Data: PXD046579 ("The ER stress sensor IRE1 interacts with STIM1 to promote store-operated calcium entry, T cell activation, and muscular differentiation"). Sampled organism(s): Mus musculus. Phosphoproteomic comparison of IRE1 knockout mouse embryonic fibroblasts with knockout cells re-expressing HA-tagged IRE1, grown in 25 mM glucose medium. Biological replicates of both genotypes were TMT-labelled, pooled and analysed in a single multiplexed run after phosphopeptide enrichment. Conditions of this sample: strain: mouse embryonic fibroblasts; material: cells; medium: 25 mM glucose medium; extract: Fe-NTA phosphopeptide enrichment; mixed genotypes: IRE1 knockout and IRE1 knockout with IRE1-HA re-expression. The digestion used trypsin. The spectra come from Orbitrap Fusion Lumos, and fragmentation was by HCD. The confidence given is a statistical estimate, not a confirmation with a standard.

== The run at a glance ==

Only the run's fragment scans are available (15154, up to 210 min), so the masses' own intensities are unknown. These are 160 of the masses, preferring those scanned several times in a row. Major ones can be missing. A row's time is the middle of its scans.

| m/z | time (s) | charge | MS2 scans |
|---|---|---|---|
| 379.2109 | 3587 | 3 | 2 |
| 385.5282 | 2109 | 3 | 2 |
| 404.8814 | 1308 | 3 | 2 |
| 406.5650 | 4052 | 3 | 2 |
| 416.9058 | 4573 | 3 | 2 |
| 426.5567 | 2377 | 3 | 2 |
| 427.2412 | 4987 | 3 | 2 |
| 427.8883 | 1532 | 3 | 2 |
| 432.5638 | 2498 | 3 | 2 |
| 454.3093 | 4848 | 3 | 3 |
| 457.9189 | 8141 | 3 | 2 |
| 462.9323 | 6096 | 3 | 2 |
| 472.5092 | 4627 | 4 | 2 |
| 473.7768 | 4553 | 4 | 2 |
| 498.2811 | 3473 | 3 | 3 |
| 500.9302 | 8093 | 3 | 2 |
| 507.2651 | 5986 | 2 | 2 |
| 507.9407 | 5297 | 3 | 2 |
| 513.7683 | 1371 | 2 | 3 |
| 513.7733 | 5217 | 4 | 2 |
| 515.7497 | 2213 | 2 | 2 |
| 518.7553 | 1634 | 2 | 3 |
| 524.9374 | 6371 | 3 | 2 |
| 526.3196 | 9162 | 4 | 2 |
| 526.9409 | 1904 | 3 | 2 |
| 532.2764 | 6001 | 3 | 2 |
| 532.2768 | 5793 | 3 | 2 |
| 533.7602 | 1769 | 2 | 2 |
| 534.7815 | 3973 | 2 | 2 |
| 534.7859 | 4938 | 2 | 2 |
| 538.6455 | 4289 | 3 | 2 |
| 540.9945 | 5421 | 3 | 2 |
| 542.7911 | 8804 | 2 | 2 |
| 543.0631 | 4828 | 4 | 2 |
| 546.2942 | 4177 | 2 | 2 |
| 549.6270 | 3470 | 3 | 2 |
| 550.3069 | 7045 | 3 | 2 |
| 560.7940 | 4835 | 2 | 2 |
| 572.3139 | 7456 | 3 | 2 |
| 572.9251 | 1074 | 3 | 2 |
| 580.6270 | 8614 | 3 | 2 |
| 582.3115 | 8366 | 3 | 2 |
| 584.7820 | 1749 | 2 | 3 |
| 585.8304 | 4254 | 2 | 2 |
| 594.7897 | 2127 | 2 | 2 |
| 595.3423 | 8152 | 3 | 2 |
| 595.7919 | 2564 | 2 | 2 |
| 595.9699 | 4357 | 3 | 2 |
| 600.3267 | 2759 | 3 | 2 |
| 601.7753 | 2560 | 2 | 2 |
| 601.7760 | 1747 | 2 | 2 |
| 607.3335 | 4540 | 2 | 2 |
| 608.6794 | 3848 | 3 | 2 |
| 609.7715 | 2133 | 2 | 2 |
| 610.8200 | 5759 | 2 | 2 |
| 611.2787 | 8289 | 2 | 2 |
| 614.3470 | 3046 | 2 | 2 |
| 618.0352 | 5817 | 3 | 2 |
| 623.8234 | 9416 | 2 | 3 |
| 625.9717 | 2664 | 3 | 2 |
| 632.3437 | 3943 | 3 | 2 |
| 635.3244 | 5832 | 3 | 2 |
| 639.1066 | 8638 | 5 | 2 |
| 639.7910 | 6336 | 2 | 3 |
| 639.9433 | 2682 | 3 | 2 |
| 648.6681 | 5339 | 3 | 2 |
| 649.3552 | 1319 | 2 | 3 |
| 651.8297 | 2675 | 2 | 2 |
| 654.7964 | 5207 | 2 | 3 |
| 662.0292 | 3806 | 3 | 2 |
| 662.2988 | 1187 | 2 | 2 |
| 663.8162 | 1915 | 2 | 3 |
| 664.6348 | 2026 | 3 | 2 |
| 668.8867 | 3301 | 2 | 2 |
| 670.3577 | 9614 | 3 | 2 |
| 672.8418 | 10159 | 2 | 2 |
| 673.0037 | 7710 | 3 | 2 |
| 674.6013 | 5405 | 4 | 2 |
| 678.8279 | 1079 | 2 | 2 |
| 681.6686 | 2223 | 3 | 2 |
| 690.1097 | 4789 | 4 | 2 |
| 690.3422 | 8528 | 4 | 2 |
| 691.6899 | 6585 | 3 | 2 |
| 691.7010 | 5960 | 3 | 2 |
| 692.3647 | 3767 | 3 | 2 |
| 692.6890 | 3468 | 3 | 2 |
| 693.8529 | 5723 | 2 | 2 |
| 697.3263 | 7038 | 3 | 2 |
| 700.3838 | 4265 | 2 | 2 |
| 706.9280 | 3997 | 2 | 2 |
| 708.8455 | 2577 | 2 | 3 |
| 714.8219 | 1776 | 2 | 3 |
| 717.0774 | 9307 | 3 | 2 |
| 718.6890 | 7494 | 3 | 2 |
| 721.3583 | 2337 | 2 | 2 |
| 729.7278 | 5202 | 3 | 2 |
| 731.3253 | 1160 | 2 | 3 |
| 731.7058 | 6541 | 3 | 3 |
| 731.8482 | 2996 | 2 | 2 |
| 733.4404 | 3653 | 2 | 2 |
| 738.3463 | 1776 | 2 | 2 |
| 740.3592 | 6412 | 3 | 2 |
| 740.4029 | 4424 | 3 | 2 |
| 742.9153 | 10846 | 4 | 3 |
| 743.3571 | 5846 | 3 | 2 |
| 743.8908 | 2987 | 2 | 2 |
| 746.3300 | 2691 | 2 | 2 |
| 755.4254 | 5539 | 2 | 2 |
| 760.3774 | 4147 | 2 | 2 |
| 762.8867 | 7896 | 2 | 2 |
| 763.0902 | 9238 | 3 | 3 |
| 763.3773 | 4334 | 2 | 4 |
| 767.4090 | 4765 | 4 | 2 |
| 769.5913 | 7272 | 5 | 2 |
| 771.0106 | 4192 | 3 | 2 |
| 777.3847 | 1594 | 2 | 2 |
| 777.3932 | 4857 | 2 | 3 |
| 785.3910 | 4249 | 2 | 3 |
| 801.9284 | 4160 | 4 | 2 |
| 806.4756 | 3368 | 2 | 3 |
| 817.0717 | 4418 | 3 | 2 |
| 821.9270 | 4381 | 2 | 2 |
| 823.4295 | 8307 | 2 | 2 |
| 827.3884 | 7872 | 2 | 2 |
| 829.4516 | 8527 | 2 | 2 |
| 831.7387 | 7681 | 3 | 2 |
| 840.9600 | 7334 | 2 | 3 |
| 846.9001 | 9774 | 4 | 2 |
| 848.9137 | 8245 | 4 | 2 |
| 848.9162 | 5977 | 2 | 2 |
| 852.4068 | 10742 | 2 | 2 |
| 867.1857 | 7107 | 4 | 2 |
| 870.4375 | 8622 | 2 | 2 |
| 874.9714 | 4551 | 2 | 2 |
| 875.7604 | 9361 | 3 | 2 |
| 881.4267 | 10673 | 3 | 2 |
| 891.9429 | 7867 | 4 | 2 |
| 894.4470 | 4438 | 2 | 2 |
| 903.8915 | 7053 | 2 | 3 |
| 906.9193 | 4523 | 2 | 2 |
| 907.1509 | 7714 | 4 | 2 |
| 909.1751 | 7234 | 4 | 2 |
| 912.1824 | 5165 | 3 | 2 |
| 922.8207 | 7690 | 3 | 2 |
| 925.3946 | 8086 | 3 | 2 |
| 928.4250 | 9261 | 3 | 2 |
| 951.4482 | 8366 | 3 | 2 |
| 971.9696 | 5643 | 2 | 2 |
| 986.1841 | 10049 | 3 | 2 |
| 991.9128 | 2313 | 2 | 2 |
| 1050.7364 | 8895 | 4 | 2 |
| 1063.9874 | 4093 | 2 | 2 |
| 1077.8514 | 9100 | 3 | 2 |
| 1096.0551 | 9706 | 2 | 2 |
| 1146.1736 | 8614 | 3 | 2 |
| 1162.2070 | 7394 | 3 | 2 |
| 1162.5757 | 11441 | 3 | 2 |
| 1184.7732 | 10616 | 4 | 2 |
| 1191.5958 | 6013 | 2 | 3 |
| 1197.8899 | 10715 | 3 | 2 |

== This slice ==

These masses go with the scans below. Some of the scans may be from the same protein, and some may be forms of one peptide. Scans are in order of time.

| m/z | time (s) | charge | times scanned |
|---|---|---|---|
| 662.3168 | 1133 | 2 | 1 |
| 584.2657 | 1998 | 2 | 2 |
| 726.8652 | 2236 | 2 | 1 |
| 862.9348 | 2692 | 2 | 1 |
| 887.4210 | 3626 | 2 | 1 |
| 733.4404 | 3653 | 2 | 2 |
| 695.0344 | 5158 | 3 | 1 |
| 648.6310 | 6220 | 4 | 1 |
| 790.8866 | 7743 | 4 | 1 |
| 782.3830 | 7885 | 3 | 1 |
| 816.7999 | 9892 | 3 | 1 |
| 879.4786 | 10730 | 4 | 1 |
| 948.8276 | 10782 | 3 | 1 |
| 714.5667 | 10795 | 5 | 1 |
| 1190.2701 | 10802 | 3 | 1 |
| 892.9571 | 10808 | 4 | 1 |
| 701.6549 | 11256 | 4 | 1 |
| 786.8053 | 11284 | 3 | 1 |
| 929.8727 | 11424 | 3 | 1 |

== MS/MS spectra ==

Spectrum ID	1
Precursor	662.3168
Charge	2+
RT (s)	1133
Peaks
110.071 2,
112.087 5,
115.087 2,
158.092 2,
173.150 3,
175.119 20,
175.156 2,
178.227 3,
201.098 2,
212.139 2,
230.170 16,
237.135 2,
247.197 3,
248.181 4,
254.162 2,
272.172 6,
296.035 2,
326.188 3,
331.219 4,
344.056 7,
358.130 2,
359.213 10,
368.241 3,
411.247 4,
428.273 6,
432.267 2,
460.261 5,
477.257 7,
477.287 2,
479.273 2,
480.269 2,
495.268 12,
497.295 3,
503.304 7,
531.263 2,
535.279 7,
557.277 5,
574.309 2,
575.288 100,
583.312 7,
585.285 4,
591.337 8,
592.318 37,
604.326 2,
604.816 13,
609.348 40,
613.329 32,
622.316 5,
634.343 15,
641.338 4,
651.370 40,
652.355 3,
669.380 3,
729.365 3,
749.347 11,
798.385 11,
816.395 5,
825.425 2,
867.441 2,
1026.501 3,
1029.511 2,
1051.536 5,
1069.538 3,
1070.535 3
Annotated peaks: 175.119: y1 | 331.219: y2 | 428.273: y3 | 749.347: y6 | 359.213: b1 | 460.261: b2 | 575.288: b3 | 729.365: b5 | 158.092: y1-NH3 | 411.247: y3-NH3 | 497.295: y4-H3PO4 | 651.370: y6-H3PO4 | 326.188: y6-H3PO4^2+ | 867.441: y8-H3PO4 | 557.277: b3-H2O | 798.385: b6-H3PO4 | 1051.536: b8-H3PO4 | 432.267: a2 | 613.329: precursor-H3PO4^2+ | 254.162: internal-PR | 112.087: immonium R-NH3 | 230.170: whole tag
Call: [TMT6plex]-ETDPGS[Phospho]PRR [very high]
Protein: Vigilin (Hdlbp, Q8VDJ3)

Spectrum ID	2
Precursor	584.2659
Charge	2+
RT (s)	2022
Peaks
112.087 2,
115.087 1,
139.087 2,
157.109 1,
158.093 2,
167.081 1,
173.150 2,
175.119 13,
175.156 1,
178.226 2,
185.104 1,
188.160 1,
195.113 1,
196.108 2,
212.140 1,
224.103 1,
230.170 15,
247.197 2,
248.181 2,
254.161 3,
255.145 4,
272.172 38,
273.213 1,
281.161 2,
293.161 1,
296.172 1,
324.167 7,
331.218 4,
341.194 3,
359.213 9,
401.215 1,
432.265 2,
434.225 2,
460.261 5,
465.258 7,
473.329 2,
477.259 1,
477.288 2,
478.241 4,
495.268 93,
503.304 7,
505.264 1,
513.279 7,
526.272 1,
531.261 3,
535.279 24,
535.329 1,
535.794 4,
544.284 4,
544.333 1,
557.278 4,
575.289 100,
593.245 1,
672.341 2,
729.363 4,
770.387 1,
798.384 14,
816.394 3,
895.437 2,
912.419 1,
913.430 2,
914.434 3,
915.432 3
Relative to scan 1, this peptide measures about 156.10 Da lighter. Shared peaks include that scan's b1, b2, b3, b5 and y1. Shifted by that mass: scan 1's y3 to 272.172 (y2 here), y6 to 593.245 (y5 here).
Annotated peaks: 175.119: y1 | 272.172: y2 | 593.245: y5 | 359.213: b1 | 460.261: b2 | 575.289: b3 | 672.341: b4 | 729.363: b5 | 157.109: y1-H2O | 158.093: y1-NH3 | 254.161: y2-H2O | 255.145: y2-NH3 | 341.194: y3-H3PO4 | 495.268: y5-H3PO4 | 557.278: b3-H2O | 798.384: b6-H3PO4 | 895.437: b7-H3PO4 | 331.218: a1 | 432.265: a2 | 535.279: precursor-H3PO4^2+ | 112.087: immonium R-NH3 | 230.170: whole tag
Call: [TMT6plex]-ETDPGS[Phospho]PR [very high]
Protein: Vigilin (Hdlbp, Q8VDJ3)

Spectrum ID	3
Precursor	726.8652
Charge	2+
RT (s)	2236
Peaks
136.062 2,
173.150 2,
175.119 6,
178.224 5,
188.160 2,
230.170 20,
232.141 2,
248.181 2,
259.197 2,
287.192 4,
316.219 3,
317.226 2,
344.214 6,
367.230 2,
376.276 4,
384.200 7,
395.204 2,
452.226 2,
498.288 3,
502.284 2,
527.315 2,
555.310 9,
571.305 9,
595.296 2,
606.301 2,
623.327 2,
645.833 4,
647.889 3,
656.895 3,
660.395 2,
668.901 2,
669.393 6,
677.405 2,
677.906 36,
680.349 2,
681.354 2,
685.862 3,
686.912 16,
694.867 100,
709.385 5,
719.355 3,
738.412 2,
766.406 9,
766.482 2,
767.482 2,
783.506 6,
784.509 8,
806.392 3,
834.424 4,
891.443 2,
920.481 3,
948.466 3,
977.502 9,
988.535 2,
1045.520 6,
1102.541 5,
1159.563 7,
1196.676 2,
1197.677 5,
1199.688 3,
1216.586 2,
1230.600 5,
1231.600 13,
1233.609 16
Annotated peaks: 175.119: y1 | 232.141: y2 | 287.192: b1 | 344.214: b2 | 498.288: b4 | 555.310: b5 | 709.385: b7 | 766.406: b8 | 920.481: b10 | 977.502: b11 | 623.327: y7-CH4SO | 680.349: y8-CH4SO | 834.424: y10-CH4SO | 891.443: y11-CH4SO | 948.466: y12-CH4SO | 1045.520: y13-CH4SO | 1102.541: y14-CH4SO | 259.197: a1 | 316.219: a2 | 527.315: a5 | 738.412: a8 | 694.867: precursor-CH4SO^2+ | 230.170: whole tag
Call: [TMT6plex]-GGPGGPGGPGGPM[Oxidation]GR [high]
Protein: RNA-binding protein EWS (Ewsr1, Q61545)

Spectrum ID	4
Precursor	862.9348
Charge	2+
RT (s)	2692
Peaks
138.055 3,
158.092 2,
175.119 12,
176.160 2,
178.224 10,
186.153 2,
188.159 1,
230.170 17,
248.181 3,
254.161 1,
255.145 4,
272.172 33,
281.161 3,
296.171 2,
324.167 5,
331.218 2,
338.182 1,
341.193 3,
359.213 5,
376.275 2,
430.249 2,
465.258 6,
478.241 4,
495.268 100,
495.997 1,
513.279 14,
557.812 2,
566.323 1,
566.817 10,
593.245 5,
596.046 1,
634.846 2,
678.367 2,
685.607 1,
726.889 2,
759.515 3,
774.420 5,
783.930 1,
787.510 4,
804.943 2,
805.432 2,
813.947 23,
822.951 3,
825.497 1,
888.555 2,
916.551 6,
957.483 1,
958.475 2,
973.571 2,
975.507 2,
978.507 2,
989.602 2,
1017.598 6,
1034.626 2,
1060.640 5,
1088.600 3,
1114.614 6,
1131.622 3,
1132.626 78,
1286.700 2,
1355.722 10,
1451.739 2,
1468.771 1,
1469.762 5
Compared with scan 2, this peptide measures about 557.34 Da heavier. The peaks in common include that scan's b1, y1, y2 and y5. Moved by the same mass: that scan's b2 to 1017.598 (b5 here), b3 to 1132.626 (b6 here), b5 to 1286.700 (b8 here).
Annotated peaks: 175.119: y1 | 272.172: y2 | 593.245: y5 | 359.213: b1 | 430.249: b2 | 787.510: b3 | 916.551: b4 | 1017.598: b5 | 1132.626: b6 | 566.817: b6^2+ | 1286.700: b8 | 158.092: y1-NH3 | 254.161: y2-H2O | 255.145: y2-NH3 | 341.193: y3-H3PO4 | 495.268: y5-H3PO4 | 1114.614: b6-H2O | 557.812: b6-H2O^2+ | 634.846: b8-H2O^2+ | 1355.722: b9-H3PO4 | 678.367: b9-H3PO4^2+ | 726.889: b10-H3PO4^2+ | 331.218: a1 | 759.515: a3 | 888.555: a4 | 989.602: a5 | 813.947: precursor-H3PO4^2+ | 230.170: whole tag
Call: [TMT6plex]-EAK[TMT6plex]ETDPGS[Phospho]PR [very high]
Protein: Vigilin (Hdlbp, Q8VDJ3)

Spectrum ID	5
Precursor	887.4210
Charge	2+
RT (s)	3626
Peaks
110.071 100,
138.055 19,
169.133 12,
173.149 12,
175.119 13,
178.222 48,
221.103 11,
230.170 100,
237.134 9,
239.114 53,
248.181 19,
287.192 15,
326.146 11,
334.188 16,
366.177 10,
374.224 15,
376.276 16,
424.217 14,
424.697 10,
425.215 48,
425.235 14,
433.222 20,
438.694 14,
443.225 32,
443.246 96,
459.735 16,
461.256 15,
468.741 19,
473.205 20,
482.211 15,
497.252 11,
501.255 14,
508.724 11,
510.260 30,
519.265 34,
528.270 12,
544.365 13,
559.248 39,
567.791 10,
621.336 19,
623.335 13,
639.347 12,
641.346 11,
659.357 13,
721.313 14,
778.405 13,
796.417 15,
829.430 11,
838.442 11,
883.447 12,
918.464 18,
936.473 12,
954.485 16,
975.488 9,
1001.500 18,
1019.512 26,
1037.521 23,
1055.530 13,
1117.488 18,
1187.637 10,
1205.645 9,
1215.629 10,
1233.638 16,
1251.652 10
Annotated peaks: 443.225: y4 | 639.347: y6 | 287.192: b1 | 374.224: b2 | 461.256: b3 | 659.357: b5 | 796.417: b6 | 883.447: b7 | 954.485: b8 | 425.215: y4-H2O | 621.336: y6-H2O | 443.246: b3-H2O | 641.346: b5-H2O | 778.405: b6-H2O | 433.222: b7-H2O^2+ | 936.473: b8-H2O | 468.741: b8-H2O^2+ | 1037.521: b9-H3PO4 | 1117.488: b9-H2O | 519.265: b9-H3PO4^2+ | 559.248: b9-H2O^2+ | 567.791: b10-H3PO4^2+ | 1233.638: b11-H3PO4 | 838.442: precursor-H3PO4^2+ | 221.103: internal-TH-H2O | 237.134: internal-VH | 239.114: internal-TH | 326.146: internal-THS | 334.188: internal-PVH | 110.071: immonium H | 230.170: whole tag
Call: [TMT6plex]-GSSPTHSAT[Phospho]PVHTSV [moderate] / [TMT6plex]-GSSPTHSATPVHTS[Phospho]V [very low] / [TMT6plex]-GSSPTHSATPVHT[Phospho]SV [very low] / [TMT6plex]-GSSPTHS[Phospho]ATPVHTSV [very low]
These differ only in where the modification sits.
Protein: Phosphatidylinositol-3-phosphate phosphatase MTMR1 (Mtmr1, Q9Z2C4)

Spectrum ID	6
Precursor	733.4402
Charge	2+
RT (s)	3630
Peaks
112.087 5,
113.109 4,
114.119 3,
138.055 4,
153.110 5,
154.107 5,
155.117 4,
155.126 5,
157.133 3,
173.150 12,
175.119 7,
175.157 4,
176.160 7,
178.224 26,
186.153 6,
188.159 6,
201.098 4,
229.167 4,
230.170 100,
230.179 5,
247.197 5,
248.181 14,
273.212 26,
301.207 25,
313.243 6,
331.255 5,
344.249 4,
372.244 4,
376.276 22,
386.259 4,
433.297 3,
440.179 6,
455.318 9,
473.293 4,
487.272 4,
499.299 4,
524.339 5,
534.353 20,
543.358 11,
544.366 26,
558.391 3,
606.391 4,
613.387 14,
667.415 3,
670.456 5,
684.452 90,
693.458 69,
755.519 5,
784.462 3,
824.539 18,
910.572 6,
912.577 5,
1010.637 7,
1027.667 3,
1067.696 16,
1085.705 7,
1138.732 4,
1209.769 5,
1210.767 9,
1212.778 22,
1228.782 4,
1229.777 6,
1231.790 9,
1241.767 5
Annotated peaks: 376.276: y1 | 544.366: y3 | 301.207: b1 | 755.519: b3 | 613.387: y4-H3PO4 | 1067.696: y6-H3PO4 | 534.353: y6-H3PO4^2+ | 824.539: b4-H3PO4 | 273.212: a1 | 684.452: precursor-H3PO4^2+ | 230.170: whole tag
Call: [TMT6plex]-APK[TMT6plex]S[Phospho]PAK[TMT6plex] [high]
Protein: Histone H1.4 (H1-4, P43274)

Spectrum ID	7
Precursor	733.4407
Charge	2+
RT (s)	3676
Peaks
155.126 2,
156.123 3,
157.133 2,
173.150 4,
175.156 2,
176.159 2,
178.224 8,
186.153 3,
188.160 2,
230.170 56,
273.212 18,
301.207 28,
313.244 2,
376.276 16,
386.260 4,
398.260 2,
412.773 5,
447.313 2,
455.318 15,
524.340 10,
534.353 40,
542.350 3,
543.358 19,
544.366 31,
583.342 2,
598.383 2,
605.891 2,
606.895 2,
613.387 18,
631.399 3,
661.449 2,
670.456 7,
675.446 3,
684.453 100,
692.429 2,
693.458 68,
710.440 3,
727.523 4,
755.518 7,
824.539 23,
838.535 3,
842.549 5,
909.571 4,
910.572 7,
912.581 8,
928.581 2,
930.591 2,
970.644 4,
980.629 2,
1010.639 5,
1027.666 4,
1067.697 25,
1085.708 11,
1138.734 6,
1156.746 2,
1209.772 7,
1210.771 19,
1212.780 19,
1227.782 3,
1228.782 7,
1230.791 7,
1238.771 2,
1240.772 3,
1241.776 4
Same precursor as scan 6. Shared peaks include that scan's b1, b3, y1 and y3.
Annotated peaks: 376.276: y1 | 447.313: y2 | 544.366: y3 | 583.342: y6^2+ | 301.207: b1 | 398.260: b2 | 755.518: b3 | 613.387: y4-H3PO4 | 970.644: y5-H3PO4 | 1067.697: y6-H3PO4 | 534.353: y6-H3PO4^2+ | 824.539: b4-H3PO4 | 412.773: b4-H3PO4^2+ | 273.212: a1 | 727.523: a3 | 684.453: precursor-H3PO4^2+ | 455.318: internal-PK[TMT6plex] | 230.170: whole tag
Call: [TMT6plex]-APK[TMT6plex]S[Phospho]PAK[TMT6plex] [very high]
Protein: Histone H1.4 (H1-4, P43274)

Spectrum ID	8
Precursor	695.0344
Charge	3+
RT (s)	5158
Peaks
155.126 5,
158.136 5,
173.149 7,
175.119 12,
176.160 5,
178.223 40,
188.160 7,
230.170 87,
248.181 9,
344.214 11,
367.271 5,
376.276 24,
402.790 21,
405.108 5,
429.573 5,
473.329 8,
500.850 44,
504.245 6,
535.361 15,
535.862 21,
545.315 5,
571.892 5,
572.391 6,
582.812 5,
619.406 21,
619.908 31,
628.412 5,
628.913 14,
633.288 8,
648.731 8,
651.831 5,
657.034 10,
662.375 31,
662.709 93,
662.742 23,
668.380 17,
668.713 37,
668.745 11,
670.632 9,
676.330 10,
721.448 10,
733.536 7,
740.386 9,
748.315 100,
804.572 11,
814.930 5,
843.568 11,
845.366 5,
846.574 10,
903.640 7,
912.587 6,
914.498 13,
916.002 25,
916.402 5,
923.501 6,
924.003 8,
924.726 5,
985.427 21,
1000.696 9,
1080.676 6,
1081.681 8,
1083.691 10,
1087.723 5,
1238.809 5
Annotated peaks: 376.276: y1 | 733.536: y2 | 367.271: y2^2+ | 804.572: y3 | 402.790: y3^2+ | 903.640: y4 | 1000.696: y5 | 500.850: y5^2+ | 344.214: b1 | 504.245: b2 | 633.288: b3 | 748.315: b4 | 845.366: b5 | 916.402: b6 | 535.361: y6-H3PO4^2+ | 619.406: y8-H3PO4^2+ | 985.427: b7-H3PO4 | 662.375: precursor-H3PO4^3+ | 405.108: internal-C[Carbamidomethyl]ED | 230.170: whole tag | 619.908: y8-H3PO4^2+ M+1
Call: [TMT6plex]-NC[Carbamidomethyl]EDPAS[Phospho]PVAK[TMT6plex]K[TMT6plex] [very high]
Protein: tRNA-specific adenosine deaminase 1 (Adat1, Q9JHI2)

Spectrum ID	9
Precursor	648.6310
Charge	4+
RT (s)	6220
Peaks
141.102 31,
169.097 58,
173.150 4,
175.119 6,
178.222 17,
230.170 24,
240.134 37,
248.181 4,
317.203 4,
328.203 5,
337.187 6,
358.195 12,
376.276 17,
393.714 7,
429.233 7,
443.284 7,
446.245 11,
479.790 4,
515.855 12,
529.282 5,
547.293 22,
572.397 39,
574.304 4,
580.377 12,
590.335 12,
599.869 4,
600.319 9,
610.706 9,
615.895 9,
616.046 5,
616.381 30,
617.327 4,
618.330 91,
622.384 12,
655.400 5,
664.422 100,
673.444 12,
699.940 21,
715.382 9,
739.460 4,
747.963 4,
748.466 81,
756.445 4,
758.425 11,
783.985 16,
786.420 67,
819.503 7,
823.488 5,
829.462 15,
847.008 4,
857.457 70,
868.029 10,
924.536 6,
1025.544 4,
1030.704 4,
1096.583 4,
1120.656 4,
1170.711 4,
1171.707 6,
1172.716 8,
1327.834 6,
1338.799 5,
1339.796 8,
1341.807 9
Annotated peaks: 376.276: y1 | 572.397: y3 | 673.444: y4 | 1030.704: y5 | 515.855: y5^2+ | 580.377: y6^2+ | 615.895: y7^2+ | 1327.834: y8 | 664.422: y8^2+ | 443.284: y8^3+ | 699.940: y9^2+ | 748.466: y10^2+ | 783.985: y11^2+ | 819.503: y12^2+ | 868.029: y13^2+ | 317.203: b1 | 446.245: b2 | 547.293: b3 | 618.330: b4 | 715.382: b5 | 786.420: b6 | 857.457: b7 | 1025.544: b9 | 1096.583: b10 | 739.460: y10-H2O^2+ | 529.282: b3-H2O | 600.319: b4-H2O | 590.335: a4 | 758.425: a6 | 829.462: a7 | 141.102: internal-AP-CO | 169.097: internal-AP | 240.134: internal-APA | 337.187: internal-PAAP | 655.400: internal-PAEK[TMT6plex] | 756.445: internal-PAEK[TMT6plex]T | 823.488: internal-PAPAEK[TMT6plex] | 230.170: whole tag
Call: [TMT6plex]-SETAPAAPAAPAPAEK[TMT6plex]TPVK[TMT6plex] [very high]
Protein: Histone H1.4 (H1-4, P43274)

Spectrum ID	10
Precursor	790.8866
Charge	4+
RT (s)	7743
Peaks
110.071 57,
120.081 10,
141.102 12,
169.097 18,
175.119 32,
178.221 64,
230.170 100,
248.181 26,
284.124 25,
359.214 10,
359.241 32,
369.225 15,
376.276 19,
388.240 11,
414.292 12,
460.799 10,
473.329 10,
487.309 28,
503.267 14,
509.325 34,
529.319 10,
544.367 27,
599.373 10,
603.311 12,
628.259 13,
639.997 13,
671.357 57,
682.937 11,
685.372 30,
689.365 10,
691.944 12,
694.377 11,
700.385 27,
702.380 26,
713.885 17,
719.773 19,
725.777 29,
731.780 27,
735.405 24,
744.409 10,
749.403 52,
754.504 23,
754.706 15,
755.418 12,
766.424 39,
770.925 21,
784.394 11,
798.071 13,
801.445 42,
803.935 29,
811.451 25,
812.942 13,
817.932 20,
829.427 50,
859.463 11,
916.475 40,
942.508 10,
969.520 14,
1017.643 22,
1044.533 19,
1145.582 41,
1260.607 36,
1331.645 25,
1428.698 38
Annotated peaks: 175.119: y1 | 359.241: y3 | 603.311: y5 | 702.380: y6 | 801.445: y7 | 916.475: y8 | 1044.533: y9 | 1145.582: y10 | 1260.607: y11 | 1331.645: y12 | 1428.698: y13 | 798.071: y20^3+ | 359.214: b1 | 503.267: b3 | 671.357: b5-H3PO4 | 685.372: b9-H3PO4^2+ | 713.885: b10-H3PO4^2+ | 749.403: b11-H3PO4^2+ | 817.932: b12-H3PO4^2+ | 388.240: a2 | 141.102: internal-PA-CO | 169.097: internal-PA | 284.124: internal-PAD | 487.309: internal-K[TMT6plex]E | 628.259: internal-PADTQD | 110.071: immonium H | 230.170: whole tag
Call: [TMT6plex]-EGSVS[Phospho]PK[TMT6plex]EDGAHPADTQDVVEDALR [very high]
Protein: Thioredoxin-related transmembrane protein 4 (Tmx4, Q8C0L0)

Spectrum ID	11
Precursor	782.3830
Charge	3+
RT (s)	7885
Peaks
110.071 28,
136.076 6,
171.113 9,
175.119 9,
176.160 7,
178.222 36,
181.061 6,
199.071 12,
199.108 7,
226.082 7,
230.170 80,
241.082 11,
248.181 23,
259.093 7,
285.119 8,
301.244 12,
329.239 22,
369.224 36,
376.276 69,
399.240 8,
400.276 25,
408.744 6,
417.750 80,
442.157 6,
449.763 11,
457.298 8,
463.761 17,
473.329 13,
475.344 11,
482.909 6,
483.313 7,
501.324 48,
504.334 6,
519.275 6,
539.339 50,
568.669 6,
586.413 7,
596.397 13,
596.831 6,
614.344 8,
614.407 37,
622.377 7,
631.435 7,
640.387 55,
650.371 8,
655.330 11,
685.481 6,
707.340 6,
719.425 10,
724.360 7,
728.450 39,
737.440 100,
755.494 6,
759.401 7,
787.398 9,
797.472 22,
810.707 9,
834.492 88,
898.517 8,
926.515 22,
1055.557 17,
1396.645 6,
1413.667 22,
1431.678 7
Annotated peaks: 376.276: y1 | 539.339: y2 | 640.387: y3 | 737.440: y4 | 369.224: y4^2+ | 834.492: y5 | 417.750: y5^2+ | 329.239: b1 | 400.276: b2 | 501.324: b3 | 614.407: b4 | 728.450: b5 | 622.377: y3-H2O | 719.425: y4-H2O | 408.744: y5-H2O^2+ | 483.313: b3-H2O | 596.397: b4-H2O | 797.472: b6-H3PO4 | 926.515: b7-H3PO4 | 1055.557: b8-H3PO4 | 1413.667: b11-H3PO4 | 301.244: a1 | 473.329: a3 | 586.413: a4 | 171.113: internal-PT-CO | 199.108: internal-PT | 241.082: internal-EE-H2O | 259.093: internal-EE | 136.076: immonium Y | 230.170: whole tag
Call: [TMT6plex]-VATLNS[Phospho]EEENDPPTYK[TMT6plex] [very high]
Protein: Vigilin (Hdlbp, Q8VDJ3)

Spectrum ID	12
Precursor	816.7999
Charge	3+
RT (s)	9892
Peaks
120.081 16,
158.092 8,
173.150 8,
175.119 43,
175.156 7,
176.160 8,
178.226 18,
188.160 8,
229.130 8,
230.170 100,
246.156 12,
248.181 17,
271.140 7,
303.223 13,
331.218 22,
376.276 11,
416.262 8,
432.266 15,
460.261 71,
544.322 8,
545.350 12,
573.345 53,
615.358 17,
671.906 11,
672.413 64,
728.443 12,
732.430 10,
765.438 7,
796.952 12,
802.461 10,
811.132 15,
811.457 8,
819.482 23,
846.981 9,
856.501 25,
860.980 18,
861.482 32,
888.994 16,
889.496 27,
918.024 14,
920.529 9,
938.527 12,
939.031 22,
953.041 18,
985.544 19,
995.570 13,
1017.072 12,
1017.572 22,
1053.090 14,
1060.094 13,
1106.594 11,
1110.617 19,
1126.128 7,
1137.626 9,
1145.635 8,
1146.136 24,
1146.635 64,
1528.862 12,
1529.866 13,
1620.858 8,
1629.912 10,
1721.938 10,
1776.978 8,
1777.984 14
Annotated peaks: 175.119: y1 | 246.156: y2 | 416.262: y4 | 544.322: y5 | 615.358: y6 | 728.443: y7 | 856.501: y8 | 985.544: y9 | 671.906: y10^2+ | 1528.862: y12 | 1629.912: y13 | 1776.978: y14 | 888.994: y14^2+ | 938.527: y15^2+ | 331.218: b1 | 460.261: b2 | 573.345: b3 | 672.413: b4 | 819.482: b5 | 920.529: b6 | 1106.594: b8 | 732.430: b9^2+ | 796.952: b10^2+ | 860.980: b11^2+ | 953.041: b13^2+ | 1017.072: b14^2+ | 158.092: y1-NH3 | 229.130: y2-NH3 | 303.223: a1 | 432.266: a2 | 545.350: a3 | 811.132: precursor-NH3^3+ | 271.140: internal-AQA | 120.081: immonium F | 230.170: whole tag | 861.482: b11^2+ M+1 | 889.496: y14^2+ M+1 | 939.031: y15^2+ M+1 | 1017.572: b14^2+ M+1 | 1529.866: y12 M+1 | 1777.984: y14 M+1
Call: [TMT6plex]-TEIVFTGEK[TMT6plex]EQLAQAVAR [very high]
Protein: Vigilin (Hdlbp, Q8VDJ3)

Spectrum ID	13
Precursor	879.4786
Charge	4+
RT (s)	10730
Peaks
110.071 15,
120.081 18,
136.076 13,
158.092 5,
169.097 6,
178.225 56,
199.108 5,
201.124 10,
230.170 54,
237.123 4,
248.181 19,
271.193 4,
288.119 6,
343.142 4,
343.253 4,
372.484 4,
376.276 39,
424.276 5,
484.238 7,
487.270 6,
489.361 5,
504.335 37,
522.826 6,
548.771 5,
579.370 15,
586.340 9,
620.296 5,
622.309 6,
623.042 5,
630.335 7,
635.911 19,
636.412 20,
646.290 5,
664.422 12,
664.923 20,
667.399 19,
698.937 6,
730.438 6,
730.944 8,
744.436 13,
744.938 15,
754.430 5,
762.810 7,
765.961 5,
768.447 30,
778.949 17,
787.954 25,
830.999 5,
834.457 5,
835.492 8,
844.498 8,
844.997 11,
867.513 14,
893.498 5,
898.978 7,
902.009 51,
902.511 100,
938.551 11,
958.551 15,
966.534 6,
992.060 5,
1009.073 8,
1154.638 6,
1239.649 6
Annotated peaks: 376.276: y1 | 504.335: y2 | 667.399: y3 | 768.447: y4 | 867.513: y5 | 938.551: y6 | 522.826: b6^2+ | 579.370: b7^2+ | 635.911: b8^2+ | 664.422: b9^2+ | 744.436: b10^2+ | 787.954: b11^2+ | 844.498: b12^2+ | 902.009: b13^2+ | 958.551: b14^2+ | 1009.073: b15^2+ | 778.949: b11-H2O^2+ | 835.492: b12-H2O^2+ | 893.498: b13-NH3^2+ | 201.124: internal-SL | 288.119: internal-SEA | 136.076: immonium Y | 230.170: whole tag | 636.412: b8^2+ M+1 | 744.938: b10^2+ M+1 | 844.997: b12^2+ M+1 | 902.511: b13^2+ M+1
Call: [TMT6plex]-ALEK[TMT6plex]GSLLGC[Carbamidomethyl]SIDITSAADSEAVTYQK[TMT6plex] [very high]
Protein: Calpain-2 catalytic subunit (Capn2, O08529)

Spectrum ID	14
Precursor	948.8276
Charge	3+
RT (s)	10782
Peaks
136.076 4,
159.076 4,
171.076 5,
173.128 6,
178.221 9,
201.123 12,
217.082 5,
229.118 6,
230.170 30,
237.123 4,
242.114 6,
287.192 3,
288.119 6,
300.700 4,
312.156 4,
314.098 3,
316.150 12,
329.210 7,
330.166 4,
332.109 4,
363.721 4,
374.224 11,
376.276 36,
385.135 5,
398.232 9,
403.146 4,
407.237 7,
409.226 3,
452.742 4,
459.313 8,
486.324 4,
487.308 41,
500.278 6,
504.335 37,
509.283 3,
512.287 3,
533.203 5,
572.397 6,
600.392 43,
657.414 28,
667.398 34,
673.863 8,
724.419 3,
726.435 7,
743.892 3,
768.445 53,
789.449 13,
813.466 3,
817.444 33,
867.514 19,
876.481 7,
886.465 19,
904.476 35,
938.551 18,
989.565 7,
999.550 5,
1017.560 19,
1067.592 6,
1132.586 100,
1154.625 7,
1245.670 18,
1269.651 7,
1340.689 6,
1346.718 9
Against scan 13, the neutral mass is about 670.42 Da lighter. Shared peaks include that scan's y1, y2, y3, y4, y5 and y6.
Annotated peaks: 376.276: y1 | 504.335: y2 | 667.398: y3 | 768.445: y4 | 867.514: y5 | 938.551: y6 | 1067.592: y7 | 1154.625: y8 | 1269.651: y9 | 1340.689: y10 | 287.192: b1 | 374.224: b2 | 487.308: b3 | 600.392: b4 | 657.414: b5 | 817.444: b6 | 904.476: b7 | 1017.560: b8 | 1132.586: b9 | 1245.670: b10 | 1346.718: b11 | 486.324: y2-H2O | 886.465: b7-H2O | 999.550: b8-H2O | 459.313: a3 | 572.397: a4 | 789.449: a6 | 876.481: a7 | 989.565: a8 | 159.076: internal-SA | 173.128: internal-SL-CO | 201.123: internal-SL | 217.082: internal-SE | 229.118: internal-ID | 288.119: internal-SEA | 312.156: internal-DIT-H2O | 314.098: internal-DSE-H2O | 316.150: internal-SID | 330.166: internal-DIT | 332.109: internal-DSE | 403.146: internal-ADSE | 136.076: immonium Y | 230.170: whole tag
Call: [TMT6plex]-GSLLGC[Carbamidomethyl]SIDITSAADSEAVTYQK[TMT6plex] [very high]
Protein: Calpain-2 catalytic subunit (Capn2, O08529)

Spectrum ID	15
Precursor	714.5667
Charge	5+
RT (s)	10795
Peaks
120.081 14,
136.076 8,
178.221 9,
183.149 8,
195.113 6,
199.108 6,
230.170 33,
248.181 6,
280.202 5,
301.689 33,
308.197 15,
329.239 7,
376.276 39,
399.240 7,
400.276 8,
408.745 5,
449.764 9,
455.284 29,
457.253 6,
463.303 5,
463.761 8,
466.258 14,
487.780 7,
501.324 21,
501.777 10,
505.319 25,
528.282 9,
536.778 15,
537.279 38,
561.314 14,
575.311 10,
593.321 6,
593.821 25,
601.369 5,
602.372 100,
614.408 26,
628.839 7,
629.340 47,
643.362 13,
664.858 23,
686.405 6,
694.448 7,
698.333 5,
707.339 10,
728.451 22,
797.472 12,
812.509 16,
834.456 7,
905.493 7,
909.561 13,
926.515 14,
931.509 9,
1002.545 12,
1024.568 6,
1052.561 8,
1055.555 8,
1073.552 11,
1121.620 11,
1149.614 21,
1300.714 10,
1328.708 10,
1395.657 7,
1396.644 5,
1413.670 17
Against scan 11, this peptide measures about 1223.67 Da heavier. Recurring here: that scan's b1, b2, b3, b4, b5 and y1.
Annotated peaks: 376.276: y1 | 505.319: y2 | 602.372: y3 | 301.689: y3^2+ | 812.509: y5 | 909.561: y6 | 455.284: y6^2+ | 329.239: b1 | 400.276: b2 | 501.324: b3 | 614.408: b4 | 728.451: b5 | 797.472: b6-H3PO4 | 926.515: b7-H3PO4 | 1055.555: b8-H3PO4 | 1413.670: b11-H3PO4 | 195.113: internal-PP | 199.108: internal-PT | 308.197: internal-PPL | 834.456: internal-PTYK[TMT6plex]D | 905.493: internal-PTYK[TMT6plex]DA | 931.509: internal-PPTYK[TMT6plex]D | 120.081: immonium F | 136.076: immonium Y | 230.170: whole tag
Call: [TMT6plex]-VATLNS[Phospho]EEENDPPTYK[TMT6plex]DAFPPLPEK[TMT6plex] [very high]
Protein: Vigilin (Hdlbp, Q8VDJ3)

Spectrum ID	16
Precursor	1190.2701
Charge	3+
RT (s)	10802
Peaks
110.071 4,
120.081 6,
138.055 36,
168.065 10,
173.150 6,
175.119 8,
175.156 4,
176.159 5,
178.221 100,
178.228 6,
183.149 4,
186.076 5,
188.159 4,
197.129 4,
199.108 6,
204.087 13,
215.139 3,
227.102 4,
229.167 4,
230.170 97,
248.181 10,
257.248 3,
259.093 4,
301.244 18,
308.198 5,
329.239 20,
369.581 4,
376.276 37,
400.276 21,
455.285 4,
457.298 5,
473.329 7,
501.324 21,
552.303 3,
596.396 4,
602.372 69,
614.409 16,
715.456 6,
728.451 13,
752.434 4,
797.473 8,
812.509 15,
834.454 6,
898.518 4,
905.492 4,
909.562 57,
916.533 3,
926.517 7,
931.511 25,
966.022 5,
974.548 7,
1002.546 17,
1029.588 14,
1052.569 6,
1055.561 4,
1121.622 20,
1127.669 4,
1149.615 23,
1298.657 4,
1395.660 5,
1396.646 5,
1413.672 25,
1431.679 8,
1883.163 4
Same neutral mass as scan 15, in a different charge state and at about the same time. Shared peaks include that scan's b3, b4, b5, y1, y3, y5, y6 and y6^2+.
Annotated peaks: 376.276: y1 | 602.372: y3 | 715.456: y4 | 812.509: y5 | 909.562: y6 | 455.285: y6^2+ | 1127.669: y8 | 1029.588: y14^2+ | 329.239: b1 | 400.276: b2 | 501.324: b3 | 614.409: b4 | 728.451: b5 | 596.396: b4-H2O | 797.473: b6-H3PO4 | 926.517: b7-H3PO4 | 1055.561: b8-H3PO4 | 1413.672: b11-H3PO4 | 301.244: a1 | 473.329: a3 | 197.129: internal-TL-H2O | 199.108: internal-PT | 215.139: internal-TL | 227.102: internal-PE | 259.093: internal-EE | 308.198: internal-PPL | 834.454: internal-PTYK[TMT6plex]D | 905.492: internal-PTYK[TMT6plex]DA | 931.511: internal-PPTYK[TMT6plex]D | 120.081: immonium F | 230.170: whole tag
Call: [TMT6plex]-VATLNS[Phospho]EEENDPPTYK[TMT6plex]DAFPPLPEK[TMT6plex] [very high]
Protein: Vigilin (Hdlbp, Q8VDJ3)

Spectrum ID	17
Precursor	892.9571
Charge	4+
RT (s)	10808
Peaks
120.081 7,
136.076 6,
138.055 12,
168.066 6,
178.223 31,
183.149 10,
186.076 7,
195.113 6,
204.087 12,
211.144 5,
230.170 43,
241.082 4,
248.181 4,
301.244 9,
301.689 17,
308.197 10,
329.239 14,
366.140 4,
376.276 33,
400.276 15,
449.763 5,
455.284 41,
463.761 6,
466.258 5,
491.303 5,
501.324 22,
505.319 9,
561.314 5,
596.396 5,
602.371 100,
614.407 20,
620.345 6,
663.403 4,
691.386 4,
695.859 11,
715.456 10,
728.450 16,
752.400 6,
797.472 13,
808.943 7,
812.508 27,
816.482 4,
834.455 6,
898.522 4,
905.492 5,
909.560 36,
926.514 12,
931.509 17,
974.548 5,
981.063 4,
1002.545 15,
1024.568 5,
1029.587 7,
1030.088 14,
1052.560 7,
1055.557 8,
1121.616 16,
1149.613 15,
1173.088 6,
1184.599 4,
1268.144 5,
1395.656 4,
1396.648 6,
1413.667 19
The same neutral mass as scan 15, in a different charge state and at about the same time. Recurring here: that scan's b5, y1, y2, y3, y3^2+, y5, y6 and y6^2+.
Annotated peaks: 376.276: y1 | 505.319: y2 | 602.371: y3 | 301.689: y3^2+ | 715.456: y4 | 812.508: y5 | 909.560: y6 | 455.284: y6^2+ | 981.063: y13^2+ | 1029.587: y14^2+ | 329.239: b1 | 400.276: b2 | 501.324: b3 | 614.407: b4 | 728.450: b5 | 596.396: b4-H2O | 797.472: b6-H3PO4 | 926.514: b7-H3PO4 | 1055.557: b8-H3PO4 | 1184.599: b9-H3PO4 | 1413.667: b11-H3PO4 | 301.244: a1 | 183.149: internal-PL-CO | 195.113: internal-PP | 211.144: internal-PL | 308.197: internal-PPL | 816.482: internal-PPTYK[TMT6plex] | 834.455: internal-PTYK[TMT6plex]D | 905.492: internal-PTYK[TMT6plex]DA | 931.509: internal-PPTYK[TMT6plex]D | 120.081: immonium F | 136.076: immonium Y | 230.170: whole tag | 1030.088: y14^2+ M+1
Call: [TMT6plex]-VATLNS[Phospho]EEENDPPTYK[TMT6plex]DAFPPLPEK[TMT6plex] [very high]
Protein: Vigilin (Hdlbp, Q8VDJ3)

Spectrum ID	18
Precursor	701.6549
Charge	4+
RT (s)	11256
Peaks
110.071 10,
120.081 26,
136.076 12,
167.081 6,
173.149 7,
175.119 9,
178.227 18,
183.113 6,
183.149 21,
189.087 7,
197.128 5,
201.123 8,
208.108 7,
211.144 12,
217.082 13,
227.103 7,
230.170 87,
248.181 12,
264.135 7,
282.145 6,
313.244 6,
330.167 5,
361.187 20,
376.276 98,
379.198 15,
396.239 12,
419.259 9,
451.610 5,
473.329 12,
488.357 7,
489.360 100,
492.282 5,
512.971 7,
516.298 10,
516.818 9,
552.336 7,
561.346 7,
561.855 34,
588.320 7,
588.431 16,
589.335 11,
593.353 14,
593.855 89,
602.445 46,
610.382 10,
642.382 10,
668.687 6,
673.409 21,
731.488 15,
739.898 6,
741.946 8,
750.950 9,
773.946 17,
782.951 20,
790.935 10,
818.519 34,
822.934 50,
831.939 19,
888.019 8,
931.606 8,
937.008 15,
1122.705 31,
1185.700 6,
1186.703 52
Annotated peaks: 376.276: y1 | 489.360: y2 | 602.445: y3 | 731.488: y4 | 818.519: y5 | 931.606: y6 | 516.818: b5^2+ | 552.336: b6^2+ | 739.898: b9^2+ | 831.939: b11^2+ | 937.008: b13^2+ | 1186.703: b7-H3PO4 | 593.855: b7-H3PO4^2+ | 642.382: b8-H3PO4^2+ | 782.951: b11-H3PO4^2+ | 822.934: b11-H2O^2+ | 888.019: b13-H3PO4^2+ | 183.113: internal-LS-H2O | 183.149: internal-PL-CO | 189.087: internal-SE-CO | 201.123: internal-LS | 211.144: internal-PL | 217.082: internal-SE | 264.135: internal-PPS-H2O | 282.145: internal-PPS | 330.167: internal-LSE | 379.198: internal-PPPS | 492.282: internal-PPSPL | 589.335: internal-PPPSPL | 230.170: whole tag
Call: [TMT6plex]-M[Oxidation]LGQK[TMT6plex]AT[Phospho]PPPSPLLSELLK[TMT6plex] [very high]
Protein: Bromodomain-containing protein 8 (Brd8, Q8R3B7)

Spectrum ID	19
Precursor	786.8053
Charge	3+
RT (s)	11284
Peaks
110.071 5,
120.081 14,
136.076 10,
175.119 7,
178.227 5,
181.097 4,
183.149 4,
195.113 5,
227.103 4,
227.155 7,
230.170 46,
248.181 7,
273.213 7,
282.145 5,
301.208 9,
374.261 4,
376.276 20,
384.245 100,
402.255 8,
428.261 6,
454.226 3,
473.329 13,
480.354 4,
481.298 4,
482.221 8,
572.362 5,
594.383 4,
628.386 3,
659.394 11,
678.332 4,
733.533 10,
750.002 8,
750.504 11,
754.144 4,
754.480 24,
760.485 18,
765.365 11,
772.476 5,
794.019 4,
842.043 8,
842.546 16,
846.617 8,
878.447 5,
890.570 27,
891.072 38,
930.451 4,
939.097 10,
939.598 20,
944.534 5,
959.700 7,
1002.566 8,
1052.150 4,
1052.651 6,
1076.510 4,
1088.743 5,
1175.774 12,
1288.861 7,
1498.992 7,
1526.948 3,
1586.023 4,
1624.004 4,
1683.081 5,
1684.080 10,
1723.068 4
Annotated peaks: 376.276: y1 | 733.533: y2 | 846.617: y3 | 959.700: y4 | 480.354: y4^2+ | 1088.743: y5 | 1175.774: y6 | 1288.861: y7 | 1498.992: y9 | 750.002: y9^2+ | 1586.023: y10 | 1683.081: y11 | 842.043: y11^2+ | 890.570: y12^2+ | 939.097: y13^2+ | 301.208: b1 | 482.221: b2 | 384.245: b2-H3PO4 | 481.298: b3-H3PO4 | 273.213: a1 | 454.226: a2 | 754.144: precursor-H3PO4^3+ | 195.113: internal-PP | 282.145: internal-PPS | 230.170: whole tag | 750.504: y9^2+ M+1 | 842.546: y11^2+ M+1 | 891.072: y12^2+ M+1 | 939.598: y13^2+ M+1 | 1684.080: y11 M+1
Call: [TMT6plex]-AT[Phospho]PPPSPLLSELLK[TMT6plex]K[TMT6plex] [very high]
Protein: Bromodomain-containing protein 8 (Brd8, Q8R3B7)

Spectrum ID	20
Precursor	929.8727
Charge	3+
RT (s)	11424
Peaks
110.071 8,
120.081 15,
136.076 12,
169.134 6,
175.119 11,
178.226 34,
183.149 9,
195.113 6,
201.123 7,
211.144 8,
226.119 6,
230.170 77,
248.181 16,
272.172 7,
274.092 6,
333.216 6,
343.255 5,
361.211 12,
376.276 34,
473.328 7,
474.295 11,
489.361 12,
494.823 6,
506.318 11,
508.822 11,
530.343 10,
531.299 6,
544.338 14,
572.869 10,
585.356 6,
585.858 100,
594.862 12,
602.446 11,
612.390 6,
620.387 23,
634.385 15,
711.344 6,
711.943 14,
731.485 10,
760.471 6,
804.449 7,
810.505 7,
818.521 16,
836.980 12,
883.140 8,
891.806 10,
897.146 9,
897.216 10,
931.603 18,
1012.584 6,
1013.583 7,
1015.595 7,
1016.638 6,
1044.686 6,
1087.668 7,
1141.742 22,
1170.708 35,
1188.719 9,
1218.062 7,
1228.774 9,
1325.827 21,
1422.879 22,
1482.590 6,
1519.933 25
Compared with scan 18, the neutral mass is about 15.99 Da lighter. The peaks in common include that scan's y1, y2, y3, y4, y5 and y6. Shifted by that mass, divided by the ion's charge: scan 18's b5^2+ to 508.822, b6^2+ to 544.338.
Annotated peaks: 376.276: y1 | 489.361: y2 | 602.446: y3 | 731.485: y4 | 818.521: y5 | 931.603: y6 | 1044.686: y7 | 1141.742: y8 | 1228.774: y9 | 1325.827: y10 | 1422.879: y11 | 711.943: y11^2+ | 1519.933: y12 | 760.471: y12^2+ | 361.211: b1 | 474.295: b2 | 1016.638: b5 | 508.822: b5^2+ | 1087.668: b6 | 544.338: b6^2+ | 1170.708: b7-H3PO4 | 585.858: b7-H3PO4^2+ | 634.385: b8-H3PO4^2+ | 333.216: a1 | 897.216: precursor-H3PO4^3+ | 183.149: internal-PL-CO | 195.113: internal-PP | 201.123: internal-LS | 211.144: internal-PL | 230.170: whole tag
Call: [TMT6plex]-MLGQK[TMT6plex]AT[Phospho]PPPSPLLSELLK[TMT6plex] [very high]
Protein: Bromodomain-containing protein 8 (Brd8, Q8R3B7)

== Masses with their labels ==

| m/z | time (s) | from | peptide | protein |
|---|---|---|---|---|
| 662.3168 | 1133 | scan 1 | [TMT6plex]-ETDPGS[Phospho]PRR | Hdlbp |
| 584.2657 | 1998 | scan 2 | [TMT6plex]-ETDPGS[Phospho]PR | Hdlbp |
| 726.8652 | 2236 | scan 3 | [TMT6plex]-GGPGGPGGPGGPM[Oxidation]GR | Ewsr1 |
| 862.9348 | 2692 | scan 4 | [TMT6plex]-EAK[TMT6plex]ETDPGS[Phospho]PR | Hdlbp |
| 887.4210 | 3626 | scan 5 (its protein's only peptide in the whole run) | [TMT6plex]-GSSPTHSAT[Phospho]PVHTSV (site uncertain) | Mtmr1 (rests on one peptide) |
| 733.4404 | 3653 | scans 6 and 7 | [TMT6plex]-APK[TMT6plex]S[Phospho]PAK[TMT6plex] | H1-4 |
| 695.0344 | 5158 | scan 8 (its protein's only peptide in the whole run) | [TMT6plex]-NC[Carbamidomethyl]EDPAS[Phospho]PVAK[TMT6plex]K[TMT6plex] | Adat1 (rests on one peptide) |
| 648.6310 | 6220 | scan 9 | [TMT6plex]-SETAPAAPAAPAPAEK[TMT6plex]TPVK[TMT6plex] | H1-4 |
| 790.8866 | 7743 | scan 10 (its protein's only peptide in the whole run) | [TMT6plex]-EGSVS[Phospho]PK[TMT6plex]EDGAHPADTQDVVEDALR | Tmx4 (rests on one peptide) |
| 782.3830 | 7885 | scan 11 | [TMT6plex]-VATLNS[Phospho]EEENDPPTYK[TMT6plex] | Hdlbp |
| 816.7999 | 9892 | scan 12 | [TMT6plex]-TEIVFTGEK[TMT6plex]EQLAQAVAR | Hdlbp |
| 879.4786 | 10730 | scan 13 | [TMT6plex]-ALEK[TMT6plex]GSLLGC[Carbamidomethyl]SIDITSAADSEAVTYQK[TMT6plex] | Capn2 |
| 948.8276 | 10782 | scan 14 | [TMT6plex]-GSLLGC[Carbamidomethyl]SIDITSAADSEAVTYQK[TMT6plex] | Capn2 |
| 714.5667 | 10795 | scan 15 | [TMT6plex]-VATLNS[Phospho]EEENDPPTYK[TMT6plex]DAFPPLPEK[TMT6plex] | Hdlbp |
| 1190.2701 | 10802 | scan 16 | [TMT6plex]-VATLNS[Phospho]EEENDPPTYK[TMT6plex]DAFPPLPEK[TMT6plex] | Hdlbp |
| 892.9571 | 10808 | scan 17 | [TMT6plex]-VATLNS[Phospho]EEENDPPTYK[TMT6plex]DAFPPLPEK[TMT6plex] | Hdlbp |
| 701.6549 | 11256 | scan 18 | [TMT6plex]-M[Oxidation]LGQK[TMT6plex]AT[Phospho]PPPSPLLSELLK[TMT6plex] | Brd8 |
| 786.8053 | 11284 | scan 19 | [TMT6plex]-AT[Phospho]PPPSPLLSELLK[TMT6plex]K[TMT6plex] | Brd8 |
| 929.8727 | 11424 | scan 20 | [TMT6plex]-MLGQK[TMT6plex]AT[Phospho]PPPSPLLSELLK[TMT6plex] | Brd8 |

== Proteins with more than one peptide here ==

- Scans 1, 2, 4, 11, 12, 15, 16 and 17: 6 peptides of Vigilin (Hdlbp, Q8VDJ3). These scans cover residues 26-50, 266-283 and 936-947 of its 1268 residues.
- Scans 6, 7 and 9: 2 peptides of Histone H1.4 (H1-4, P43274). These scans cover residues 2-21 and 184-190 of its 219 residues.
- Scans 13 and 14: 2 peptides of Calpain-2 catalytic subunit (Capn2, O08529). These scans cover residues 231-257 of its 700 residues.
- Scans 18, 19 and 20: 2 peptides of Bromodomain-containing protein 8 (Brd8, Q8R3B7). These scans cover residues 258-277 of its 951 residues.